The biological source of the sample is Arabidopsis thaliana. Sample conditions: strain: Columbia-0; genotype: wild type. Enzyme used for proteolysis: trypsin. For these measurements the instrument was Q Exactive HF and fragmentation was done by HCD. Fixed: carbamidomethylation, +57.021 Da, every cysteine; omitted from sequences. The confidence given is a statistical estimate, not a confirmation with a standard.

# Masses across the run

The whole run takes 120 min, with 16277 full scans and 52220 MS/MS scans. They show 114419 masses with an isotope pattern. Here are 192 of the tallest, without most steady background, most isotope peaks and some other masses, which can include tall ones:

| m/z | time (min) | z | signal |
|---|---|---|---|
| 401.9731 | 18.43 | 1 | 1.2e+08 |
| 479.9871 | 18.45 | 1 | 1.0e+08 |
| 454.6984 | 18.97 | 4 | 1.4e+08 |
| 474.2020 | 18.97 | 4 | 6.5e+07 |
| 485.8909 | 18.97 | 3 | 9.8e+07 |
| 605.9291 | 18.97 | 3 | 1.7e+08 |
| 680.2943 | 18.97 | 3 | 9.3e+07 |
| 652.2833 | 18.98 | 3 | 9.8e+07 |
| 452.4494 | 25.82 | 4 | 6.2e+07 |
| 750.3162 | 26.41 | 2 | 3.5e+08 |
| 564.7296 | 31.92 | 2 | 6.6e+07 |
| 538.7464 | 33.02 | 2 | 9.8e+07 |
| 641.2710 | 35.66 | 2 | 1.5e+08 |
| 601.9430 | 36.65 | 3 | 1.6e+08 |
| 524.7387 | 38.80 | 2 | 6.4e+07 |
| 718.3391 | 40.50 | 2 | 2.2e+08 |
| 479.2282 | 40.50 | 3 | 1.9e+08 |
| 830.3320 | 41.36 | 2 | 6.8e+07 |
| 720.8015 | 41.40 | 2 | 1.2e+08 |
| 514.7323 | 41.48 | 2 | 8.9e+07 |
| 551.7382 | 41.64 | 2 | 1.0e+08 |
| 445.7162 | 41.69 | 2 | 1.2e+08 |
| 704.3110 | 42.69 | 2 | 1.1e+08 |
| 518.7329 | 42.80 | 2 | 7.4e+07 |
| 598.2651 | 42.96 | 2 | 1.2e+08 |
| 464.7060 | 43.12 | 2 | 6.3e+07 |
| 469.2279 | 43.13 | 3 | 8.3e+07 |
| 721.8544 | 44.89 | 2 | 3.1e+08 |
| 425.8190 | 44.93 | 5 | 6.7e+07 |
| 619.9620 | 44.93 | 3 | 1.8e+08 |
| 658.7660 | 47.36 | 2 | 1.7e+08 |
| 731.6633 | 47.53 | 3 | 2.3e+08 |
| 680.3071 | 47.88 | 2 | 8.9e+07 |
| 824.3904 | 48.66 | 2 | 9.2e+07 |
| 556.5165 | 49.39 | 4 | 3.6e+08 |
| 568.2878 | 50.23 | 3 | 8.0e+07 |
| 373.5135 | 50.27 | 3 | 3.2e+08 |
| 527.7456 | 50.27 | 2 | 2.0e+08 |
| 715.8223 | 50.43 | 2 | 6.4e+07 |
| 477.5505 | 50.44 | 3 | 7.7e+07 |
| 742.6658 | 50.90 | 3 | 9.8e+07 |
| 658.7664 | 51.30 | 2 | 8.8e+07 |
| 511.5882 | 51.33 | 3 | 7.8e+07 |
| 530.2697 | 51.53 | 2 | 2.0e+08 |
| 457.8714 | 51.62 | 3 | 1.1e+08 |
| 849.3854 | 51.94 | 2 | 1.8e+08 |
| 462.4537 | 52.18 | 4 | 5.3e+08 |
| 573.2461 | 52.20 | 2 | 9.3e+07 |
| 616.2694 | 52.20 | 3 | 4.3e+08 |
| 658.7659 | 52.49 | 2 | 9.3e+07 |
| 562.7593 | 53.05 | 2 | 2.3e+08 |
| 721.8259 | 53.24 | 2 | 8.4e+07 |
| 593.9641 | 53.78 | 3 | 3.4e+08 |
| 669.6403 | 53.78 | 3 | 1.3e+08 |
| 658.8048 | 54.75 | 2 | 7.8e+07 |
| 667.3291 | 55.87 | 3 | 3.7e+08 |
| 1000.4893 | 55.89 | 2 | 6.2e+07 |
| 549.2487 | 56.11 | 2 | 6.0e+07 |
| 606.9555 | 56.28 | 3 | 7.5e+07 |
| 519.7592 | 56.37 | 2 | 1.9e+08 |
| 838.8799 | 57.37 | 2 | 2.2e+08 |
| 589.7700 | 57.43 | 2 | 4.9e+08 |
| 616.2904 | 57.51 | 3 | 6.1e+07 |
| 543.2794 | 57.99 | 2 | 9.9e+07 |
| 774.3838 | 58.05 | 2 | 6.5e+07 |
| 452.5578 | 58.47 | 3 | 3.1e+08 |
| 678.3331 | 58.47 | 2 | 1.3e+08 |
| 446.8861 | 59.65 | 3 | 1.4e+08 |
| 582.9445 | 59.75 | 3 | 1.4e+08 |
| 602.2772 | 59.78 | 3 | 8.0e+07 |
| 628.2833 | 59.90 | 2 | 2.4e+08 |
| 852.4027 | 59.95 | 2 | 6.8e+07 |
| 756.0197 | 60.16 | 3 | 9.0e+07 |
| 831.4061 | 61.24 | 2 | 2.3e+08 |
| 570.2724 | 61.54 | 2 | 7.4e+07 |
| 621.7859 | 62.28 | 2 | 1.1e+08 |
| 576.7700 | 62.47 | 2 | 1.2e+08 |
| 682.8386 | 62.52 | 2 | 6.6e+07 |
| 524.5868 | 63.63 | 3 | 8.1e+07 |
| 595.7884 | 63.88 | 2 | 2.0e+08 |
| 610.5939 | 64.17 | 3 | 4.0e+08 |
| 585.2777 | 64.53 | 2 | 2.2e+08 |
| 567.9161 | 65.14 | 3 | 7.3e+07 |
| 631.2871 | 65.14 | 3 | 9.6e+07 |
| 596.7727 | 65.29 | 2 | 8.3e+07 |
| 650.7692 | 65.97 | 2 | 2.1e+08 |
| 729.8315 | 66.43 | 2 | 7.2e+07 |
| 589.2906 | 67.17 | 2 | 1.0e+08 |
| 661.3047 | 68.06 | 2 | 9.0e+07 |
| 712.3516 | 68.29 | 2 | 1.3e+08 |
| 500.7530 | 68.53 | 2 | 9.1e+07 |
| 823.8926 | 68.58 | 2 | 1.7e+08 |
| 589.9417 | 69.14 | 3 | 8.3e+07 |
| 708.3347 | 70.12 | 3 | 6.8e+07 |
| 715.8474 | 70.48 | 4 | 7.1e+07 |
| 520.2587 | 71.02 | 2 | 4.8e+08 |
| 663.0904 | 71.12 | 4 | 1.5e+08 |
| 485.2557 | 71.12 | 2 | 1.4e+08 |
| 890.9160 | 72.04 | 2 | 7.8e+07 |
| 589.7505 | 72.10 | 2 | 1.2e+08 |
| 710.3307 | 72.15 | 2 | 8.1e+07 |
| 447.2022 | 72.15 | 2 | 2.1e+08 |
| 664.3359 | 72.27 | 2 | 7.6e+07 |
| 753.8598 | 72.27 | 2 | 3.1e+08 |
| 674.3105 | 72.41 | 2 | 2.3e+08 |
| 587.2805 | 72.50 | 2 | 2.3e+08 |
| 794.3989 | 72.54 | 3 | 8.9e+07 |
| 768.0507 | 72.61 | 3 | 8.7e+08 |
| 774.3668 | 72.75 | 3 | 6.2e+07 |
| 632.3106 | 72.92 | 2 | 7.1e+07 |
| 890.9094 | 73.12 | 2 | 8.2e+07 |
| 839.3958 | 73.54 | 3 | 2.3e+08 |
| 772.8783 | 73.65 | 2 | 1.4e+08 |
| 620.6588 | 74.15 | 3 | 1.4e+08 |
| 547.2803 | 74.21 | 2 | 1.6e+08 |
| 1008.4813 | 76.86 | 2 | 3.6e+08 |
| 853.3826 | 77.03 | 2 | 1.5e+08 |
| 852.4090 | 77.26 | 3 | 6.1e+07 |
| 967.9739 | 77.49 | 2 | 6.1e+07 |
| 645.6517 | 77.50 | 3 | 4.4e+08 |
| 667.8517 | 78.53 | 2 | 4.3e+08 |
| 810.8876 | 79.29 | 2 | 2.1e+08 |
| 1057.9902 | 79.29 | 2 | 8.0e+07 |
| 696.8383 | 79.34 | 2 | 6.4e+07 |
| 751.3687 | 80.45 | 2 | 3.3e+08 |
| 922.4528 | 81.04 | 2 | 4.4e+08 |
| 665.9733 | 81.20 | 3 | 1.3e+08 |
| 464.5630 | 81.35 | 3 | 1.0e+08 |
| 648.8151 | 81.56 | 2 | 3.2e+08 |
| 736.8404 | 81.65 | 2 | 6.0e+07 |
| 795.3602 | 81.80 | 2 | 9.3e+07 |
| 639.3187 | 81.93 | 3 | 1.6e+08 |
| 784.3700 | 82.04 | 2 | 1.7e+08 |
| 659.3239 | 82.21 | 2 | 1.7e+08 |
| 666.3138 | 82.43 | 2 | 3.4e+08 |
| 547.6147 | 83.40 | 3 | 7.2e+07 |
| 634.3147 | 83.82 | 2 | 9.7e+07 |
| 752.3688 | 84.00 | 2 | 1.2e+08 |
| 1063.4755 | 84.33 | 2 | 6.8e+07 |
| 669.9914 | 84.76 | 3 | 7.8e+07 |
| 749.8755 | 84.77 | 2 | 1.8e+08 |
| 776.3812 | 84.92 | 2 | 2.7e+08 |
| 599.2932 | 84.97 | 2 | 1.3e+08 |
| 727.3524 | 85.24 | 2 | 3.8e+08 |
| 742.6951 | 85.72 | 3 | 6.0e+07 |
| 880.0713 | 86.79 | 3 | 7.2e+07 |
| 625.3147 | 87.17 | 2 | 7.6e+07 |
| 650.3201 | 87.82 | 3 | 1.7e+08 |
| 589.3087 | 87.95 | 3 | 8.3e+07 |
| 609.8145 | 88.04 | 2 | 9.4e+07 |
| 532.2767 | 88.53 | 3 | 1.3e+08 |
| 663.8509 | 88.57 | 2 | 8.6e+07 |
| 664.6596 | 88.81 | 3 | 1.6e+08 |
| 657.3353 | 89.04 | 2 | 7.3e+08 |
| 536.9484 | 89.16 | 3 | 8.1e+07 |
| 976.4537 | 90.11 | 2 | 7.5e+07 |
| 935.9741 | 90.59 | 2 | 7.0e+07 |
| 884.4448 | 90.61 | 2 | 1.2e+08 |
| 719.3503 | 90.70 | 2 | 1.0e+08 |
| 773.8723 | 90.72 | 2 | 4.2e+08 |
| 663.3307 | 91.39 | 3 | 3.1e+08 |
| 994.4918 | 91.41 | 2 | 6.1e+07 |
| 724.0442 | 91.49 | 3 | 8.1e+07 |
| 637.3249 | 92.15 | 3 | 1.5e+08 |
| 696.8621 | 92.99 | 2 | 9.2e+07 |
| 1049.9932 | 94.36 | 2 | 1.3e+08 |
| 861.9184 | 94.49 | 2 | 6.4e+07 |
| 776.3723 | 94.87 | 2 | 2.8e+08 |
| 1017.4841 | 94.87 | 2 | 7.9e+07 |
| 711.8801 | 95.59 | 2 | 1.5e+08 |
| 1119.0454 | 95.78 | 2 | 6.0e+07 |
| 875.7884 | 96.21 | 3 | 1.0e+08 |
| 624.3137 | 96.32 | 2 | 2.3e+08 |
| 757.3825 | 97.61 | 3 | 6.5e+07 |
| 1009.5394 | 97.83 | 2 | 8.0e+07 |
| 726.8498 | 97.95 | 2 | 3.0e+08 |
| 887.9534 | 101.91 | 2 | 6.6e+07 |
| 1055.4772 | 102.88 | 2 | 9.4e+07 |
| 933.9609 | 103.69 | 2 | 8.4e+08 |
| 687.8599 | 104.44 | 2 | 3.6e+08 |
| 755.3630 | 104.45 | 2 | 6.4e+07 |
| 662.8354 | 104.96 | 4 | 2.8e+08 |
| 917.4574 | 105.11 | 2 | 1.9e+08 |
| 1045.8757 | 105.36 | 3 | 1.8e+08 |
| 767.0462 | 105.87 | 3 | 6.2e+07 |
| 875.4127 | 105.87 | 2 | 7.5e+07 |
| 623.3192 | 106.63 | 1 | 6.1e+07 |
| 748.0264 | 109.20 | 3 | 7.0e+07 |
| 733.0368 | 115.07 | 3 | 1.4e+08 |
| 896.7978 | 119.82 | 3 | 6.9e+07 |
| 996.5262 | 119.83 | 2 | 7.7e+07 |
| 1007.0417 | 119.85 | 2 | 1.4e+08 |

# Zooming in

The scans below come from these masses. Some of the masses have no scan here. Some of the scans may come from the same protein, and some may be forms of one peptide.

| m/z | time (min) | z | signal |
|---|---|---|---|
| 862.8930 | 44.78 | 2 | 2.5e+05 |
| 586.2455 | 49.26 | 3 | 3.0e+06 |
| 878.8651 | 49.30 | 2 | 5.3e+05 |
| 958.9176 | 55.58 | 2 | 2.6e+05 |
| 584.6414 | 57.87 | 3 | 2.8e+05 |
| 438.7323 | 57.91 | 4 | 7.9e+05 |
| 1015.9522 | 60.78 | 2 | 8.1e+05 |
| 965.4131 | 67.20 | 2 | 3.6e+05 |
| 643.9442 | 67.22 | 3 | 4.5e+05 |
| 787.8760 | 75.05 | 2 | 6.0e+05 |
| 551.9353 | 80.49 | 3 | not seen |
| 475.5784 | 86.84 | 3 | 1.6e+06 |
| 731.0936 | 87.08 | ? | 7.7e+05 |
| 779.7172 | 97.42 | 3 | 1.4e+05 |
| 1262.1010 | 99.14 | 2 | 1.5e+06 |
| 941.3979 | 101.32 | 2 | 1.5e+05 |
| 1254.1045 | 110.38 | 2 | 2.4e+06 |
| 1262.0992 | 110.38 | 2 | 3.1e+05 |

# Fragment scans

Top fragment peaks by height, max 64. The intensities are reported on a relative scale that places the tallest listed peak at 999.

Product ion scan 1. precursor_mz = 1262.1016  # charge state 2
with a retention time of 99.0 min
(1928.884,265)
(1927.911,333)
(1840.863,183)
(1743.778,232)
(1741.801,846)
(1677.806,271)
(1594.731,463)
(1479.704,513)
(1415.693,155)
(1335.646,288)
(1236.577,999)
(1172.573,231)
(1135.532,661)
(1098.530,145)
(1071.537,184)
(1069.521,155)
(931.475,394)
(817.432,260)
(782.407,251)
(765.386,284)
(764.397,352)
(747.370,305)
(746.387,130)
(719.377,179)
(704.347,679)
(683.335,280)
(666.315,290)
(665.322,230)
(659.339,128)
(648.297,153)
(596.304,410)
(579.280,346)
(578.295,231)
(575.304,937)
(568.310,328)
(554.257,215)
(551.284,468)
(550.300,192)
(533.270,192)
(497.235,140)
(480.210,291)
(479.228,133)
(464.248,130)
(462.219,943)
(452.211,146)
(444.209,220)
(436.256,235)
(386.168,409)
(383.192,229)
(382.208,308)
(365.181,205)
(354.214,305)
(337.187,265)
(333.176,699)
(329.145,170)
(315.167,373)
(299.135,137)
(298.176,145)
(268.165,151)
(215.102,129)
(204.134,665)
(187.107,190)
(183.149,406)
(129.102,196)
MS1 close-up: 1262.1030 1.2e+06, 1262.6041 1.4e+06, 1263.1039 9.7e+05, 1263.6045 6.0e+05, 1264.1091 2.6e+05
Annotation:
204.13,y2
333.18,y3
462.22,y4
575.30,y5
704.35,y6
817.43,y7
931.48,y8
1135.53,y10
1236.58,y11
1335.65,y12
1479.70,y14
1594.73,y15
1741.80,y16
1840.86,y17
1927.91,y18
1069.52,y20²⁺
215.10,b2
329.15,b3
386.17,b4
596.30,b6
683.34,b7
782.41,b8
129.10,y1-H2O
315.17,y3-H2O
444.21,y4-H2O
1071.54,y10-CH4SO
1172.57,y11-CH4SO
1677.81,y16-CH4SO
578.30,b6-H2O
579.28,b6-NH3
665.32,b7-H2O
666.32,b7-NH3
764.40,b8-H2O
765.39,b8-NH3
187.11,a2
568.31,a6
268.17,internal GPI
298.18,internal PIS
382.21,internal NGPI
659.34,internal PISVFD
Rank 1: DVNGPISVFDGSVTGM[Oxidation]NLELEEGK 99%
Source protein: Aha1 domain-containing protein (MEC18.18, Q9LHL7)

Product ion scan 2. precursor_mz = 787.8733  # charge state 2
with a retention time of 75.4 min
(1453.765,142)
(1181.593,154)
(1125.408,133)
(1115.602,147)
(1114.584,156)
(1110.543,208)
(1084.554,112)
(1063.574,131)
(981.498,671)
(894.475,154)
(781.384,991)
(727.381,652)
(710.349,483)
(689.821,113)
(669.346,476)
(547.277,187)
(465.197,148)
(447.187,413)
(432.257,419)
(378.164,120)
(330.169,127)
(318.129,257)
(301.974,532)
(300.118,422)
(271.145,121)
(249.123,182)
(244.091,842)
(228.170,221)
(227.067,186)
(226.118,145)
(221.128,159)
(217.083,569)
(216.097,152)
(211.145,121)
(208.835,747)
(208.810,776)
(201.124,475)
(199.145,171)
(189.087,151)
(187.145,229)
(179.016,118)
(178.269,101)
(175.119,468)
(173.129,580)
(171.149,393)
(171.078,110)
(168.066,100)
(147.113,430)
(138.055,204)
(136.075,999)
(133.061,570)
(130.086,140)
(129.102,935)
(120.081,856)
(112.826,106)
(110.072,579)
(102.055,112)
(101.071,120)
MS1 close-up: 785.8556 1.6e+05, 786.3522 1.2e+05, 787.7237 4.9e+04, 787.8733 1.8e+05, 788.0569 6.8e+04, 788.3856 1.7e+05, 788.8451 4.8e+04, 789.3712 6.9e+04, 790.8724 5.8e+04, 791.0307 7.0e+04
Annotation:
175.12,y1
432.26,y4
547.28,y5
710.35,y6
781.38,y7
894.48,y8
981.50,y9
1110.54,y10
217.08,b2
318.13,b3
465.20,b4
300.12,b3-H2O
447.19,b4-H2O
189.09,a2
378.16,internal ETF
102.06,imm(E)
120.08,imm(F)
136.08,imm(Y)
Rank 1: SETFESLAYDGTVR 99%
Source protein: Cytosolic IMP-GMP specific 5-nucleotidase, putative (At1g75210, Q8RWN4)

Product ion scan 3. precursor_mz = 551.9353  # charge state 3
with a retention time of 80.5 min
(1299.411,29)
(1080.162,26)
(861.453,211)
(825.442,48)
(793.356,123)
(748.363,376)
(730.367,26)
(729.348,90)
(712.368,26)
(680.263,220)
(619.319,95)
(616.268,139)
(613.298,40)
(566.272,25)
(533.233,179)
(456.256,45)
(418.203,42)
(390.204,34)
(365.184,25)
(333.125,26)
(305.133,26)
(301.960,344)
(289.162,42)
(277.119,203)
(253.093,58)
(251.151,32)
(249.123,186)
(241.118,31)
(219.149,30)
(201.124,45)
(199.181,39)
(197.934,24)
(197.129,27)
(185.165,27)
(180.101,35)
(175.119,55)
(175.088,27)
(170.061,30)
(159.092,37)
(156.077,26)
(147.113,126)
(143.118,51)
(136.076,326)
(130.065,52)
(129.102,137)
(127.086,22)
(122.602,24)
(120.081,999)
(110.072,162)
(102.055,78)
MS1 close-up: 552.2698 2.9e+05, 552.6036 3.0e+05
Annotation:
175.12,y1
289.16,y2
418.20,y3
533.23,y4
680.26,y5
793.36,y6
456.26,b4
619.32,b5
748.36,b6
861.45,b7
616.27,y5-CH4SO
729.35,y6-CH4SO
102.06,imm(E)
136.08,imm(Y)
Rank 1: ARDLYEILM[Oxidation]DENR 99%
Source protein: Aha1 domain-containing protein (MEC18.18, Q9LHL7)

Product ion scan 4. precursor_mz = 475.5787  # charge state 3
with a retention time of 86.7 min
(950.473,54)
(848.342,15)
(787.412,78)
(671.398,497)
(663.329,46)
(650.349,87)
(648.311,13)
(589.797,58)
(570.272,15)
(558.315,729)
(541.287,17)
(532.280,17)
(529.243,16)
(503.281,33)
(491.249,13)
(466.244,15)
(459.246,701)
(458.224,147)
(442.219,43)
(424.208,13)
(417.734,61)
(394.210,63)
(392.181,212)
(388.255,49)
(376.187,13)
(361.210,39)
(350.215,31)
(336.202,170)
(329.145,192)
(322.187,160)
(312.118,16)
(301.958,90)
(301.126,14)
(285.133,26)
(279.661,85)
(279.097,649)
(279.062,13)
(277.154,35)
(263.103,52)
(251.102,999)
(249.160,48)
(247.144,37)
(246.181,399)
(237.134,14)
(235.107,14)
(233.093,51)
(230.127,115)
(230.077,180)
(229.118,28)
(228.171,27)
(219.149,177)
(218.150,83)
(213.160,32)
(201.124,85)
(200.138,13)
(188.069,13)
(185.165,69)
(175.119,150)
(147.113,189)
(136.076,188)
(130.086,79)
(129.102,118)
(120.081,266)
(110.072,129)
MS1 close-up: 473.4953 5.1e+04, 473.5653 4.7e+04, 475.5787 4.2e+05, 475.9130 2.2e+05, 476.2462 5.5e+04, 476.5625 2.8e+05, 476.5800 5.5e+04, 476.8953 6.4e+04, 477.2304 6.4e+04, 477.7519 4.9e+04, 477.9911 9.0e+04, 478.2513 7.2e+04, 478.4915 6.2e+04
Annotation: -
Rank 1: no peptide assigned

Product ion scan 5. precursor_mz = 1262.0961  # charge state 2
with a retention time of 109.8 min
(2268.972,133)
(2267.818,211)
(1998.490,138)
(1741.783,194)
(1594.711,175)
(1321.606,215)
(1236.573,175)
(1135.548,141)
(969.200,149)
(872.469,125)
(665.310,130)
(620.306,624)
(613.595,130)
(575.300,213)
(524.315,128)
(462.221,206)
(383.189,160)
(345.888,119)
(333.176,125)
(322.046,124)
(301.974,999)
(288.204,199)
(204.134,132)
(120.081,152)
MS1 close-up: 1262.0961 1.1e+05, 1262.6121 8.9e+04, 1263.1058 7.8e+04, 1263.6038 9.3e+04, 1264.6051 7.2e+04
Same precursor as scan 1, but 11 min later. Shared peaks include scan 1's y2, y3, y4, y5, y10, y11, y15 and y16.
Annotation:
204.13,y2
333.18,y3
462.22,y4
575.30,y5
1135.55,y10
1236.57,y11
1594.71,y15
1741.78,y16
120.08,imm(F)
Rank 1: DVNGPISVFDGSVTGM[Oxidation]NLELEEGK 90%
Source protein: Aha1 domain-containing protein (MEC18.18, Q9LHL7)

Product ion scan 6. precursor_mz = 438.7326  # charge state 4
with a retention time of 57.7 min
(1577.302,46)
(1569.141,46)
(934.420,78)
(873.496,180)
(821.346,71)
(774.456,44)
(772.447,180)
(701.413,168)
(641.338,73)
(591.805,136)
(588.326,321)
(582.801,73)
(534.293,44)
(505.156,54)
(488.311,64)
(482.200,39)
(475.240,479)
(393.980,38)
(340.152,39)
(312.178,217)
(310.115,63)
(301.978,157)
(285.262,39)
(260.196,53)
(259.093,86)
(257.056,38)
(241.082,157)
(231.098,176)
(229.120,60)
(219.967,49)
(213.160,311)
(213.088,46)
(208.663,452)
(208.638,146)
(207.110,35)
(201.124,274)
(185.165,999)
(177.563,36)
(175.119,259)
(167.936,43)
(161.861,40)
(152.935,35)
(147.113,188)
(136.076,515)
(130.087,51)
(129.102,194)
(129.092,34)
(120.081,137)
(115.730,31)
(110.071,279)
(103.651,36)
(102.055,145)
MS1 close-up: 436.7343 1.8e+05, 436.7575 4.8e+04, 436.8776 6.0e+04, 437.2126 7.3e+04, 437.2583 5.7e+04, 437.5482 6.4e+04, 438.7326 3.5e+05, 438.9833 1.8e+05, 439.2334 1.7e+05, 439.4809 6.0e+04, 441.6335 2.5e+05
Annotation:
175.12,y1
312.18,y2
475.24,y3
588.33,y4
701.41,y5
772.45,y6
873.50,y7
534.29,y9²⁺
591.81,y10²⁺
641.34,y11²⁺
213.16,b2
582.80,b11²⁺
185.17,a2
201.12,internal VE-CO
229.12,internal VE
231.10,internal EE-CO
241.08,internal EE-H2O
259.09,internal EE
310.12,internal DGH
102.06,imm(E)
110.07,imm(H)
136.08,imm(Y)
Rank 1: LVEEVDGHTAILYHR 99%
Source protein: Protein ENHANCED DISEASE RESISTANCE 2-like (EDR2L, Q8VZF6)

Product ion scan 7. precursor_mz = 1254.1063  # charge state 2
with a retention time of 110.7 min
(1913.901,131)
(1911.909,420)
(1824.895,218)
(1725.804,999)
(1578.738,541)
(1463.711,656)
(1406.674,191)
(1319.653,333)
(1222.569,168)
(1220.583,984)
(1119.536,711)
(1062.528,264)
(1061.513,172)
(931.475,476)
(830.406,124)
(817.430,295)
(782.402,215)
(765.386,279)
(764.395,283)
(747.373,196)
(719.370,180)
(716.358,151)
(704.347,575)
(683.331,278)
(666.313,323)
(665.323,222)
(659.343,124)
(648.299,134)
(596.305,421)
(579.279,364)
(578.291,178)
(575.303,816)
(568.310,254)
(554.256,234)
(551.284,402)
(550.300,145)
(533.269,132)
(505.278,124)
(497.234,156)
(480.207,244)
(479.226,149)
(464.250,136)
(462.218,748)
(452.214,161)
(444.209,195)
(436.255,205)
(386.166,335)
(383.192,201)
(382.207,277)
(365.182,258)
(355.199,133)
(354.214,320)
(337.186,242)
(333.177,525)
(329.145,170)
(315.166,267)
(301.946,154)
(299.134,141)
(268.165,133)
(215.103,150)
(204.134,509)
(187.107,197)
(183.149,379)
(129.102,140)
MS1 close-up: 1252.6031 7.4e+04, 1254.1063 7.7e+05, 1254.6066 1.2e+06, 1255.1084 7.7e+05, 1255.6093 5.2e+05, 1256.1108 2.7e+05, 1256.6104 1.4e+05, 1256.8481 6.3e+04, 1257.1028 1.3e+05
Relative to scan 5, this peptide measures about 15.98 Da lighter. The peaks in common include scan 5's y2, y3, y4 and y5. Shifted by that mass: that scan's y11 to 1220.58, y15 to 1578.74, y16 to 1725.80.
Annotation:
204.13,y2
333.18,y3
462.22,y4
575.30,y5
704.35,y6
817.43,y7
931.48,y8
1062.53,y9
1119.54,y10
1220.58,y11
1319.65,y12
1406.67,y13
1463.71,y14
1578.74,y15
1725.80,y16
1911.91,y18
1061.51,y20²⁺
215.10,b2
329.15,b3
386.17,b4
596.31,b6
683.33,b7
782.40,b8
129.10,y1-H2O
315.17,y3-H2O
444.21,y4-H2O
578.29,b6-H2O
579.28,b6-NH3
665.32,b7-H2O
666.31,b7-NH3
764.40,b8-H2O
765.39,b8-NH3
187.11,a2
568.31,a6
268.17,internal GPI
355.20,internal GPIS
382.21,internal NGPI
659.34,internal PISVFD
Rank 1: DVNGPISVFDGSVTGMNLELEEGK 99%
Source protein: Aha1 domain-containing protein (MEC18.18, Q9LHL7)

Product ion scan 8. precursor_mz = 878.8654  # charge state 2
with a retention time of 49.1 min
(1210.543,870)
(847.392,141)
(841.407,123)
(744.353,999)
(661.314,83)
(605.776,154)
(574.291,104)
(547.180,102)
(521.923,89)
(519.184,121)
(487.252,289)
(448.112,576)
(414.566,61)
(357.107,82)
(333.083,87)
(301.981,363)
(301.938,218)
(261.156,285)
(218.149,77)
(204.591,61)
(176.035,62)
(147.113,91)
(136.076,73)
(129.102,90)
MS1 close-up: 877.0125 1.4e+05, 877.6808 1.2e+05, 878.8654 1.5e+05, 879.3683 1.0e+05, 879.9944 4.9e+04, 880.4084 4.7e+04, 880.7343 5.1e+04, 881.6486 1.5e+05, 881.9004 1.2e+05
Annotation:
147.11,y1
261.16,y3
487.25,y5
661.31,y7
847.39,y8
1210.54,y11
605.78,y11²⁺
333.08,b3
448.11,b4
547.18,b5
129.10,y1-H2O
519.18,a5
Rank 1: DGCDVPHEWSSPEGGK 99%
Source protein: Cytosolic IMP-GMP specific 5-nucleotidase, putative (At1g75210, Q8RWN4)

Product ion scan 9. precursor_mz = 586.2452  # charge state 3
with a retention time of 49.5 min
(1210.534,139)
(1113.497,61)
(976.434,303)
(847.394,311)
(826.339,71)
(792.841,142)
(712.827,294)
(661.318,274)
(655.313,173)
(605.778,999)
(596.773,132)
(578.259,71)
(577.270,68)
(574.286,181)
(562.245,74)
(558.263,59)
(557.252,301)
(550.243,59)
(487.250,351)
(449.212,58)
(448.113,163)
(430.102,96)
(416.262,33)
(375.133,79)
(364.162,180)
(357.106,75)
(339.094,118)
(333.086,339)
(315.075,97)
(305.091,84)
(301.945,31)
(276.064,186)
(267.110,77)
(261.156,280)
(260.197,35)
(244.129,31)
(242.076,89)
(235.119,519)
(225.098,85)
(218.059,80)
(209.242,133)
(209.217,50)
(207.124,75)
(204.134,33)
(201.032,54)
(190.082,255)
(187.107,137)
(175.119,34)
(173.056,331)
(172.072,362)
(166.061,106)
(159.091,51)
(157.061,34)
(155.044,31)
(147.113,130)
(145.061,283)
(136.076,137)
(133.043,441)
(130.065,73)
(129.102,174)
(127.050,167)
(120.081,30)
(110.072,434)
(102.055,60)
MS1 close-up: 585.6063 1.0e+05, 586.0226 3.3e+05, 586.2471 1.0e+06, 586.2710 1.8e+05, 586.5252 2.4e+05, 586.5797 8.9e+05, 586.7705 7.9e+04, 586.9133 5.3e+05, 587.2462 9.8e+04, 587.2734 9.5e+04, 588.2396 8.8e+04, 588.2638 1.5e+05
The same neutral mass as scan 8, at another charge and at about the same time. The peaks in common include that scan's b3, b4, y1, y3, y5, y7, y8 and y11²⁺.
Annotation:
147.11,y1
204.13,y2
261.16,y3
487.25,y5
244.13,y5²⁺
574.29,y6
661.32,y7
847.39,y8
976.43,y9
1113.50,y10
557.25,y10²⁺
605.78,y11²⁺
655.31,y12²⁺
712.83,y13²⁺
792.84,y14²⁺
173.06,b2
333.09,b3
448.11,b4
129.10,y1-H2O
187.11,y2-NH3
596.77,y11-H2O²⁺
155.04,b2-H2O
315.08,b3-H2O
430.10,b4-H2O
145.06,a2
305.09,a3
207.12,internal PH-CO
218.06,internal GC
235.12,internal PH
267.11,internal HE
276.06,internal CD
364.16,internal PHE
375.13,internal CDV
449.21,internal DVPH
550.24,internal PHEW
102.06,imm(E)
110.07,imm(H)
133.04,imm(C(cam))
159.09,imm(W)
Rank 1: DGCDVPHEWSSPEGGK 99%
Source protein: Cytosolic IMP-GMP specific 5-nucleotidase, putative (At1g75210, Q8RWN4)

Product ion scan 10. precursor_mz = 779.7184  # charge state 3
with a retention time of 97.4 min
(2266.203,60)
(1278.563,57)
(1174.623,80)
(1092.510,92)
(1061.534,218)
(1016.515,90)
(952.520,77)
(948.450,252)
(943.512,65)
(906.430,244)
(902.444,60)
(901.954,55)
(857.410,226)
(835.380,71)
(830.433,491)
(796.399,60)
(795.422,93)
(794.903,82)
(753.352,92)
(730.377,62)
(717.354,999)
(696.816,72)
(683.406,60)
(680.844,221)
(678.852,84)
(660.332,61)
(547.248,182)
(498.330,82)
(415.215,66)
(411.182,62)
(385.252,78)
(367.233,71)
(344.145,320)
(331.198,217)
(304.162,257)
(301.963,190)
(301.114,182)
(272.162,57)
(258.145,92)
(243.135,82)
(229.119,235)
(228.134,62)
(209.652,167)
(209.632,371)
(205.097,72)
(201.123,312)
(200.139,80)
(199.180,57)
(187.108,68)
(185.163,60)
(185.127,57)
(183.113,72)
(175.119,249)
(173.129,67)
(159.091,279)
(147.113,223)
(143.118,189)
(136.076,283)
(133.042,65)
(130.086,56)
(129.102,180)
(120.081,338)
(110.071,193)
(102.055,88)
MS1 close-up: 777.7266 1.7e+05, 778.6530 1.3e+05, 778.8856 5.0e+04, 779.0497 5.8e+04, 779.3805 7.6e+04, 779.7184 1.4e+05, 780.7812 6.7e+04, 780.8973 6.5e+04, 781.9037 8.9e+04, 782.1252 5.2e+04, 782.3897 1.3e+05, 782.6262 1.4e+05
Annotation:
175.12,y1
304.16,y2
547.25,y4
660.33,y5
717.35,y6
830.43,y7
943.51,y8
901.95,y15²⁺
906.43,b8
1092.51,b9
1278.56,b11
696.82,b12²⁺
753.35,b13²⁺
301.11,internal GEN
102.06,imm(E)
136.08,imm(Y)
159.09,imm(W)
Rank 1: SSSDRPYLWGENLLGLQDER with an M+2 precursor 99%
Source protein: Uncharacterized protein (AXX17_At3g26780, A0A178VI30)

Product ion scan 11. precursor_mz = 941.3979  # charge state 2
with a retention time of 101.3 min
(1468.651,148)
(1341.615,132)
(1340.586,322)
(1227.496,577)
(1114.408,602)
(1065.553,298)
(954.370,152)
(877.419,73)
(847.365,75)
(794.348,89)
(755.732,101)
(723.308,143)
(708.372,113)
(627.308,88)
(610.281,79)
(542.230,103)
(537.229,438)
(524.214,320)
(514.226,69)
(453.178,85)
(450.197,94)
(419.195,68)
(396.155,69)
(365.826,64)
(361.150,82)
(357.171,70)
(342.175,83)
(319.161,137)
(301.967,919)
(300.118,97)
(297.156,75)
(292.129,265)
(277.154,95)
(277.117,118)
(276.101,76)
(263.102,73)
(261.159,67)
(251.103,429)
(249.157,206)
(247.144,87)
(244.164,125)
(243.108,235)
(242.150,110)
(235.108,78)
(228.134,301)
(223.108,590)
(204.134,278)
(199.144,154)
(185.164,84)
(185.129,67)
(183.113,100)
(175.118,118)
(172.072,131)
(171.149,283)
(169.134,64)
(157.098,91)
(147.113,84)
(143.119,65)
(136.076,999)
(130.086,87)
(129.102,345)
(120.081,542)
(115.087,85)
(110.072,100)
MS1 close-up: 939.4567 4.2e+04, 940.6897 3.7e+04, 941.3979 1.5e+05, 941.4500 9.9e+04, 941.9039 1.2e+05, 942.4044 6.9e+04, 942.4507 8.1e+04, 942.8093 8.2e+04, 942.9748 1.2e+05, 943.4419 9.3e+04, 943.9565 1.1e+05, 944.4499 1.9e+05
Annotation:
147.11,y1
204.13,y2
319.16,y3
450.20,y4
537.23,y5
723.31,y6
794.35,y7
954.37,y8
1114.41,y9
1227.50,y10
1340.59,y11
1468.65,y13
251.10,b2
542.23,b5
129.10,y1-H2O
130.09,y1-NH3
396.16,b3-H2O
453.18,b4-H2O
524.21,b5-H2O
223.11,a2
514.23,a5
185.13,internal AL
242.15,internal GAL
292.13,internal YGA
136.08,imm(Y)
Rank 1: SYYGALLCCAWSMDGK 90%
Source protein: Transducin/WD40 repeat-like superfamily protein (At2g37160, F4IQ10)

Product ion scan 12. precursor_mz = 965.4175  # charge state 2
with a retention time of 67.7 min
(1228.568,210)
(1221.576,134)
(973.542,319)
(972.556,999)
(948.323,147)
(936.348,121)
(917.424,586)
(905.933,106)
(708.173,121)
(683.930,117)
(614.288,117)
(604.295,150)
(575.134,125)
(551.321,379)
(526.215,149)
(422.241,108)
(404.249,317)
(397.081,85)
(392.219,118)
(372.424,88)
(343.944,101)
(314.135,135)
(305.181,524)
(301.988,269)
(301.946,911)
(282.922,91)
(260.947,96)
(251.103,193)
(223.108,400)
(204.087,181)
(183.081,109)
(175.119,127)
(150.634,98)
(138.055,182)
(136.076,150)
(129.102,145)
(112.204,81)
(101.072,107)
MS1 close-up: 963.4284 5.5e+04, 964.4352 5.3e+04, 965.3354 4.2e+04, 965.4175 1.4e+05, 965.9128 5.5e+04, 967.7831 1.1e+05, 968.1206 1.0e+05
Annotation:
305.18,y3
404.25,y4
551.32,y5
972.56,y9
251.10,b2
129.10,y1-H2O
223.11,a2
422.24,internal PPQV
101.07,imm(Q)
136.08,imm(Y)
Rank 1: SYSDDCDDPPQVFVTGK 90%
Source protein: J domain-containing protein required for chloroplast accumulation response 1 (JAC1, Q9C9Q4)

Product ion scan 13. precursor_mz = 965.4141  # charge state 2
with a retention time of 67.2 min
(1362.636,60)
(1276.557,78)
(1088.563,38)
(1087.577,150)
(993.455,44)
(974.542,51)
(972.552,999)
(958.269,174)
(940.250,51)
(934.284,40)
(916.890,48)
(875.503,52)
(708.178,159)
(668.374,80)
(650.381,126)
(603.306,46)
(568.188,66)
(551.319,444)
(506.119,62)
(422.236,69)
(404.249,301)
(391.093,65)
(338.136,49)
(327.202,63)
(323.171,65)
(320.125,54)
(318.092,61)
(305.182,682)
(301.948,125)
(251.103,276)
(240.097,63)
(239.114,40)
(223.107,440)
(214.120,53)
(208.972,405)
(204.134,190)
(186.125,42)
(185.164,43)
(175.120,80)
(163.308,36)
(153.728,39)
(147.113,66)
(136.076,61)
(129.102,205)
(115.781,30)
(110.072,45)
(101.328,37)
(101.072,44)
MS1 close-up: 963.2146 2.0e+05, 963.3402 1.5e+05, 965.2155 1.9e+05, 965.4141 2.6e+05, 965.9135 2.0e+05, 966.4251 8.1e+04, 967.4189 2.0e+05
The same precursor as scan 12. Recurring here: scan 12's b2, y3, y4, y5 and y9.
Annotation:
147.11,y1
204.13,y2
305.18,y3
404.25,y4
551.32,y5
650.38,y6
875.50,y8
972.55,y9
1087.58,y10
1362.64,y12
251.10,b2
338.14,b3
568.19,b5
958.27,b8
129.10,y1-H2O
186.13,y2-H2O
320.13,b3-H2O
223.11,a2
318.09,internal SDD
323.17,internal PPQ
391.09,internal DDC
422.24,internal PPQV
506.12,internal DDCD
668.37,internal PPQVFV
101.07,imm(Q)
136.08,imm(Y)
Rank 1: SYSDDCDDPPQVFVTGK 99%
Source protein: J domain-containing protein required for chloroplast accumulation response 1 (JAC1, Q9C9Q4)

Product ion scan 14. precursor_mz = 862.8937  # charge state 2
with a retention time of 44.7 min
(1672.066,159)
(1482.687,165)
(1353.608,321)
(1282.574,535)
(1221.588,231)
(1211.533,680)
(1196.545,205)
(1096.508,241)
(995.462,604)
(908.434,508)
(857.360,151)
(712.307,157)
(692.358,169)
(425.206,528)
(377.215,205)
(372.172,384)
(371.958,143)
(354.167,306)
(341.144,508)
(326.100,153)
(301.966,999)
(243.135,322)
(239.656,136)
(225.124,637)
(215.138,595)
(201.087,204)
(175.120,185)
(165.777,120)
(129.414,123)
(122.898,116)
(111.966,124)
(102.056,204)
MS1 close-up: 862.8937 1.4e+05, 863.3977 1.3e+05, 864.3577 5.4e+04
Annotation:
175.12,y1
377.22,y3
692.36,y6
908.43,y8
995.46,y9
1096.51,y10
1211.53,y11
1282.57,y12
1353.61,y13
243.14,b2
372.17,b3
225.12,b2-H2O
354.17,b3-H2O
425.21,b4-H2O
712.31,b7-H2O
102.06,a1
215.14,a2
201.09,internal EA
Rank 1: ELEAADTSSETVDTTR 99%
Source protein: Uncharacterized protein T13M11.5 (T13M11.5, Q9SYA5)

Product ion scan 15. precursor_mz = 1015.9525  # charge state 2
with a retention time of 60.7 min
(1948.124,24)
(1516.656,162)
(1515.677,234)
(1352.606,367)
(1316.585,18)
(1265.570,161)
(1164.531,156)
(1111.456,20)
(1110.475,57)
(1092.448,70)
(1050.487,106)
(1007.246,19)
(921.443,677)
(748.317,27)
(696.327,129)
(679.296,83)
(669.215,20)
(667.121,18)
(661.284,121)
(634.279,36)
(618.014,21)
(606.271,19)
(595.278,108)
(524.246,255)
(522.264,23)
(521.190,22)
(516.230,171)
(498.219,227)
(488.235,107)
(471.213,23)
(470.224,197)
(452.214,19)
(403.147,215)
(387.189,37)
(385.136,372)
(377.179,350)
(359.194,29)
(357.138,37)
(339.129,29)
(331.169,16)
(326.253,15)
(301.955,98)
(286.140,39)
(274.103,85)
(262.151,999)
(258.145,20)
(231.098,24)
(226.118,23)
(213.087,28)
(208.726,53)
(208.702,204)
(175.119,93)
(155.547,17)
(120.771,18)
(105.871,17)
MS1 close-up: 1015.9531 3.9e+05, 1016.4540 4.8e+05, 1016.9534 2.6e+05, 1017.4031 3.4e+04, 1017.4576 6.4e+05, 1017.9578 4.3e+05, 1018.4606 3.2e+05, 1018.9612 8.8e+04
Annotation:
175.12,y1
262.15,y2
377.18,y3
524.25,y4
595.28,y5
696.33,y6
921.44,y8
1050.49,y9
1164.53,y10
1265.57,y11
1352.61,y12
1515.68,y13
231.10,b2
403.15,b4
516.23,b5
679.30,b6
213.09,b2-H2O
385.14,b4-H2O
498.22,b5-H2O
661.28,b6-H2O
748.32,b7-H2O
1092.45,b10-H2O
488.24,a5
226.12,internal PQ
274.10,internal TGD
286.14,internal GDI
387.19,internal TGDI
Rank 1: ETGDIYSTNEPQTAFN[Deamidated]SR 99%
Source protein: 26S proteasome non-ATPase regulatory subunit 3 homolog A (RPN3A, Q9LNU4) (or a close relative)

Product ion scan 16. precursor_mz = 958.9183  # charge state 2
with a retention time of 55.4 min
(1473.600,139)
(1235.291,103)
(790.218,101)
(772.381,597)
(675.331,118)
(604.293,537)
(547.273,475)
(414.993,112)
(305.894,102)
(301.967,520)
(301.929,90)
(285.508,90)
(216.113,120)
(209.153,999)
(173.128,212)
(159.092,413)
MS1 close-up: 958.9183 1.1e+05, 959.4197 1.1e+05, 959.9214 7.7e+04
Annotation:
547.27,y5
604.29,y6
675.33,y7
772.38,y8
1473.60,y14
173.13,a2
159.09,imm(W)
Rank 1: SLGWNDEDNNPAGPSSEK 90%
Source protein: Uncharacterized protein T13M11.5 (T13M11.5, Q9SYA5)

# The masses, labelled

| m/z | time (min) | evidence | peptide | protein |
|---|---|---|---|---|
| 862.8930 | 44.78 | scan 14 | ELEAADTSSETVDTTR | T13M11.5 |
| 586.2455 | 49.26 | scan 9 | DGCDVPHEWSSPEGGK | Cytosolic IMP-GMP specific 5-nucleotidase, putative (Q8RWN4) |
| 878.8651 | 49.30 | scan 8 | DGCDVPHEWSSPEGGK | Cytosolic IMP-GMP specific 5-nucleotidase, putative (Q8RWN4) |
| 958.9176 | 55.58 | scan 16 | SLGWNDEDNNPAGPSSEK | T13M11.5 |
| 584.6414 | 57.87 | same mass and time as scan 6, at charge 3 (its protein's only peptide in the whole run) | LVEEVDGHTAILYHR | EDR2L (rests on one peptide) |
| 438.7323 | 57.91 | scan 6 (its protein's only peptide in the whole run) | LVEEVDGHTAILYHR | EDR2L (rests on one peptide) |
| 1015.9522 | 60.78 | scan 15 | ETGDIYSTNEPQTAFN[Deamidated]SR | RPN3A (or a close relative) |
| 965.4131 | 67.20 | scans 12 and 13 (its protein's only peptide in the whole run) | SYSDDCDDPPQVFVTGK | JAC1 (rests on one peptide) |
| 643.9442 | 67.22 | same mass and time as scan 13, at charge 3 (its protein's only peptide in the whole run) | SYSDDCDDPPQVFVTGK | JAC1 (rests on one peptide) |
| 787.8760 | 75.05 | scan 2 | SETFESLAYDGTVR | Cytosolic IMP-GMP specific 5-nucleotidase, putative (Q8RWN4) |
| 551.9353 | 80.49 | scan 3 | ARDLYEILM[Oxidation]DENR | MEC18.18 |
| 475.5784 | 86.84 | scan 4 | unknown | - |
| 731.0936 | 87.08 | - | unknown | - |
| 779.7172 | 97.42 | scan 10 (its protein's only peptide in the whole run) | SSSDRPYLWGENLLGLQDER with an M+2 precursor | Uncharacterized protein (A0A178VI30) (rests on one peptide) |
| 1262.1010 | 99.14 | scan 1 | DVNGPISVFDGSVTGM[Oxidation]NLELEEGK | MEC18.18 |
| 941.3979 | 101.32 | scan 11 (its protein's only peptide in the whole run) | SYYGALLCCAWSMDGK | Transducin/WD40 repeat-like superfamily protein (F4IQ10) (rests on one peptide) |
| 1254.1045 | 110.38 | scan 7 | DVNGPISVFDGSVTGMNLELEEGK | MEC18.18 |
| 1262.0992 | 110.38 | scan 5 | DVNGPISVFDGSVTGM[Oxidation]NLELEEGK | MEC18.18 |

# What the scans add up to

- Scans 1, 3, 5 and 7: 2 peptides of Aha1 domain-containing protein (MEC18.18, Q9LHL7). These scans cover residues 236-248 and 262-285 of its 360 residues.
- Scans 2, 8 and 9: 2 peptides of Cytosolic IMP-GMP specific 5-nucleotidase, putative (At1g75210, Q8RWN4). These scans cover residues 126-141 and 176-189 of its 642 residues.
- Scans 14 and 16: 2 peptides of Uncharacterized protein T13M11.5 (T13M11.5, Q9SYA5). These scans cover residues 479-494 and 601-618 of its 1188 residues.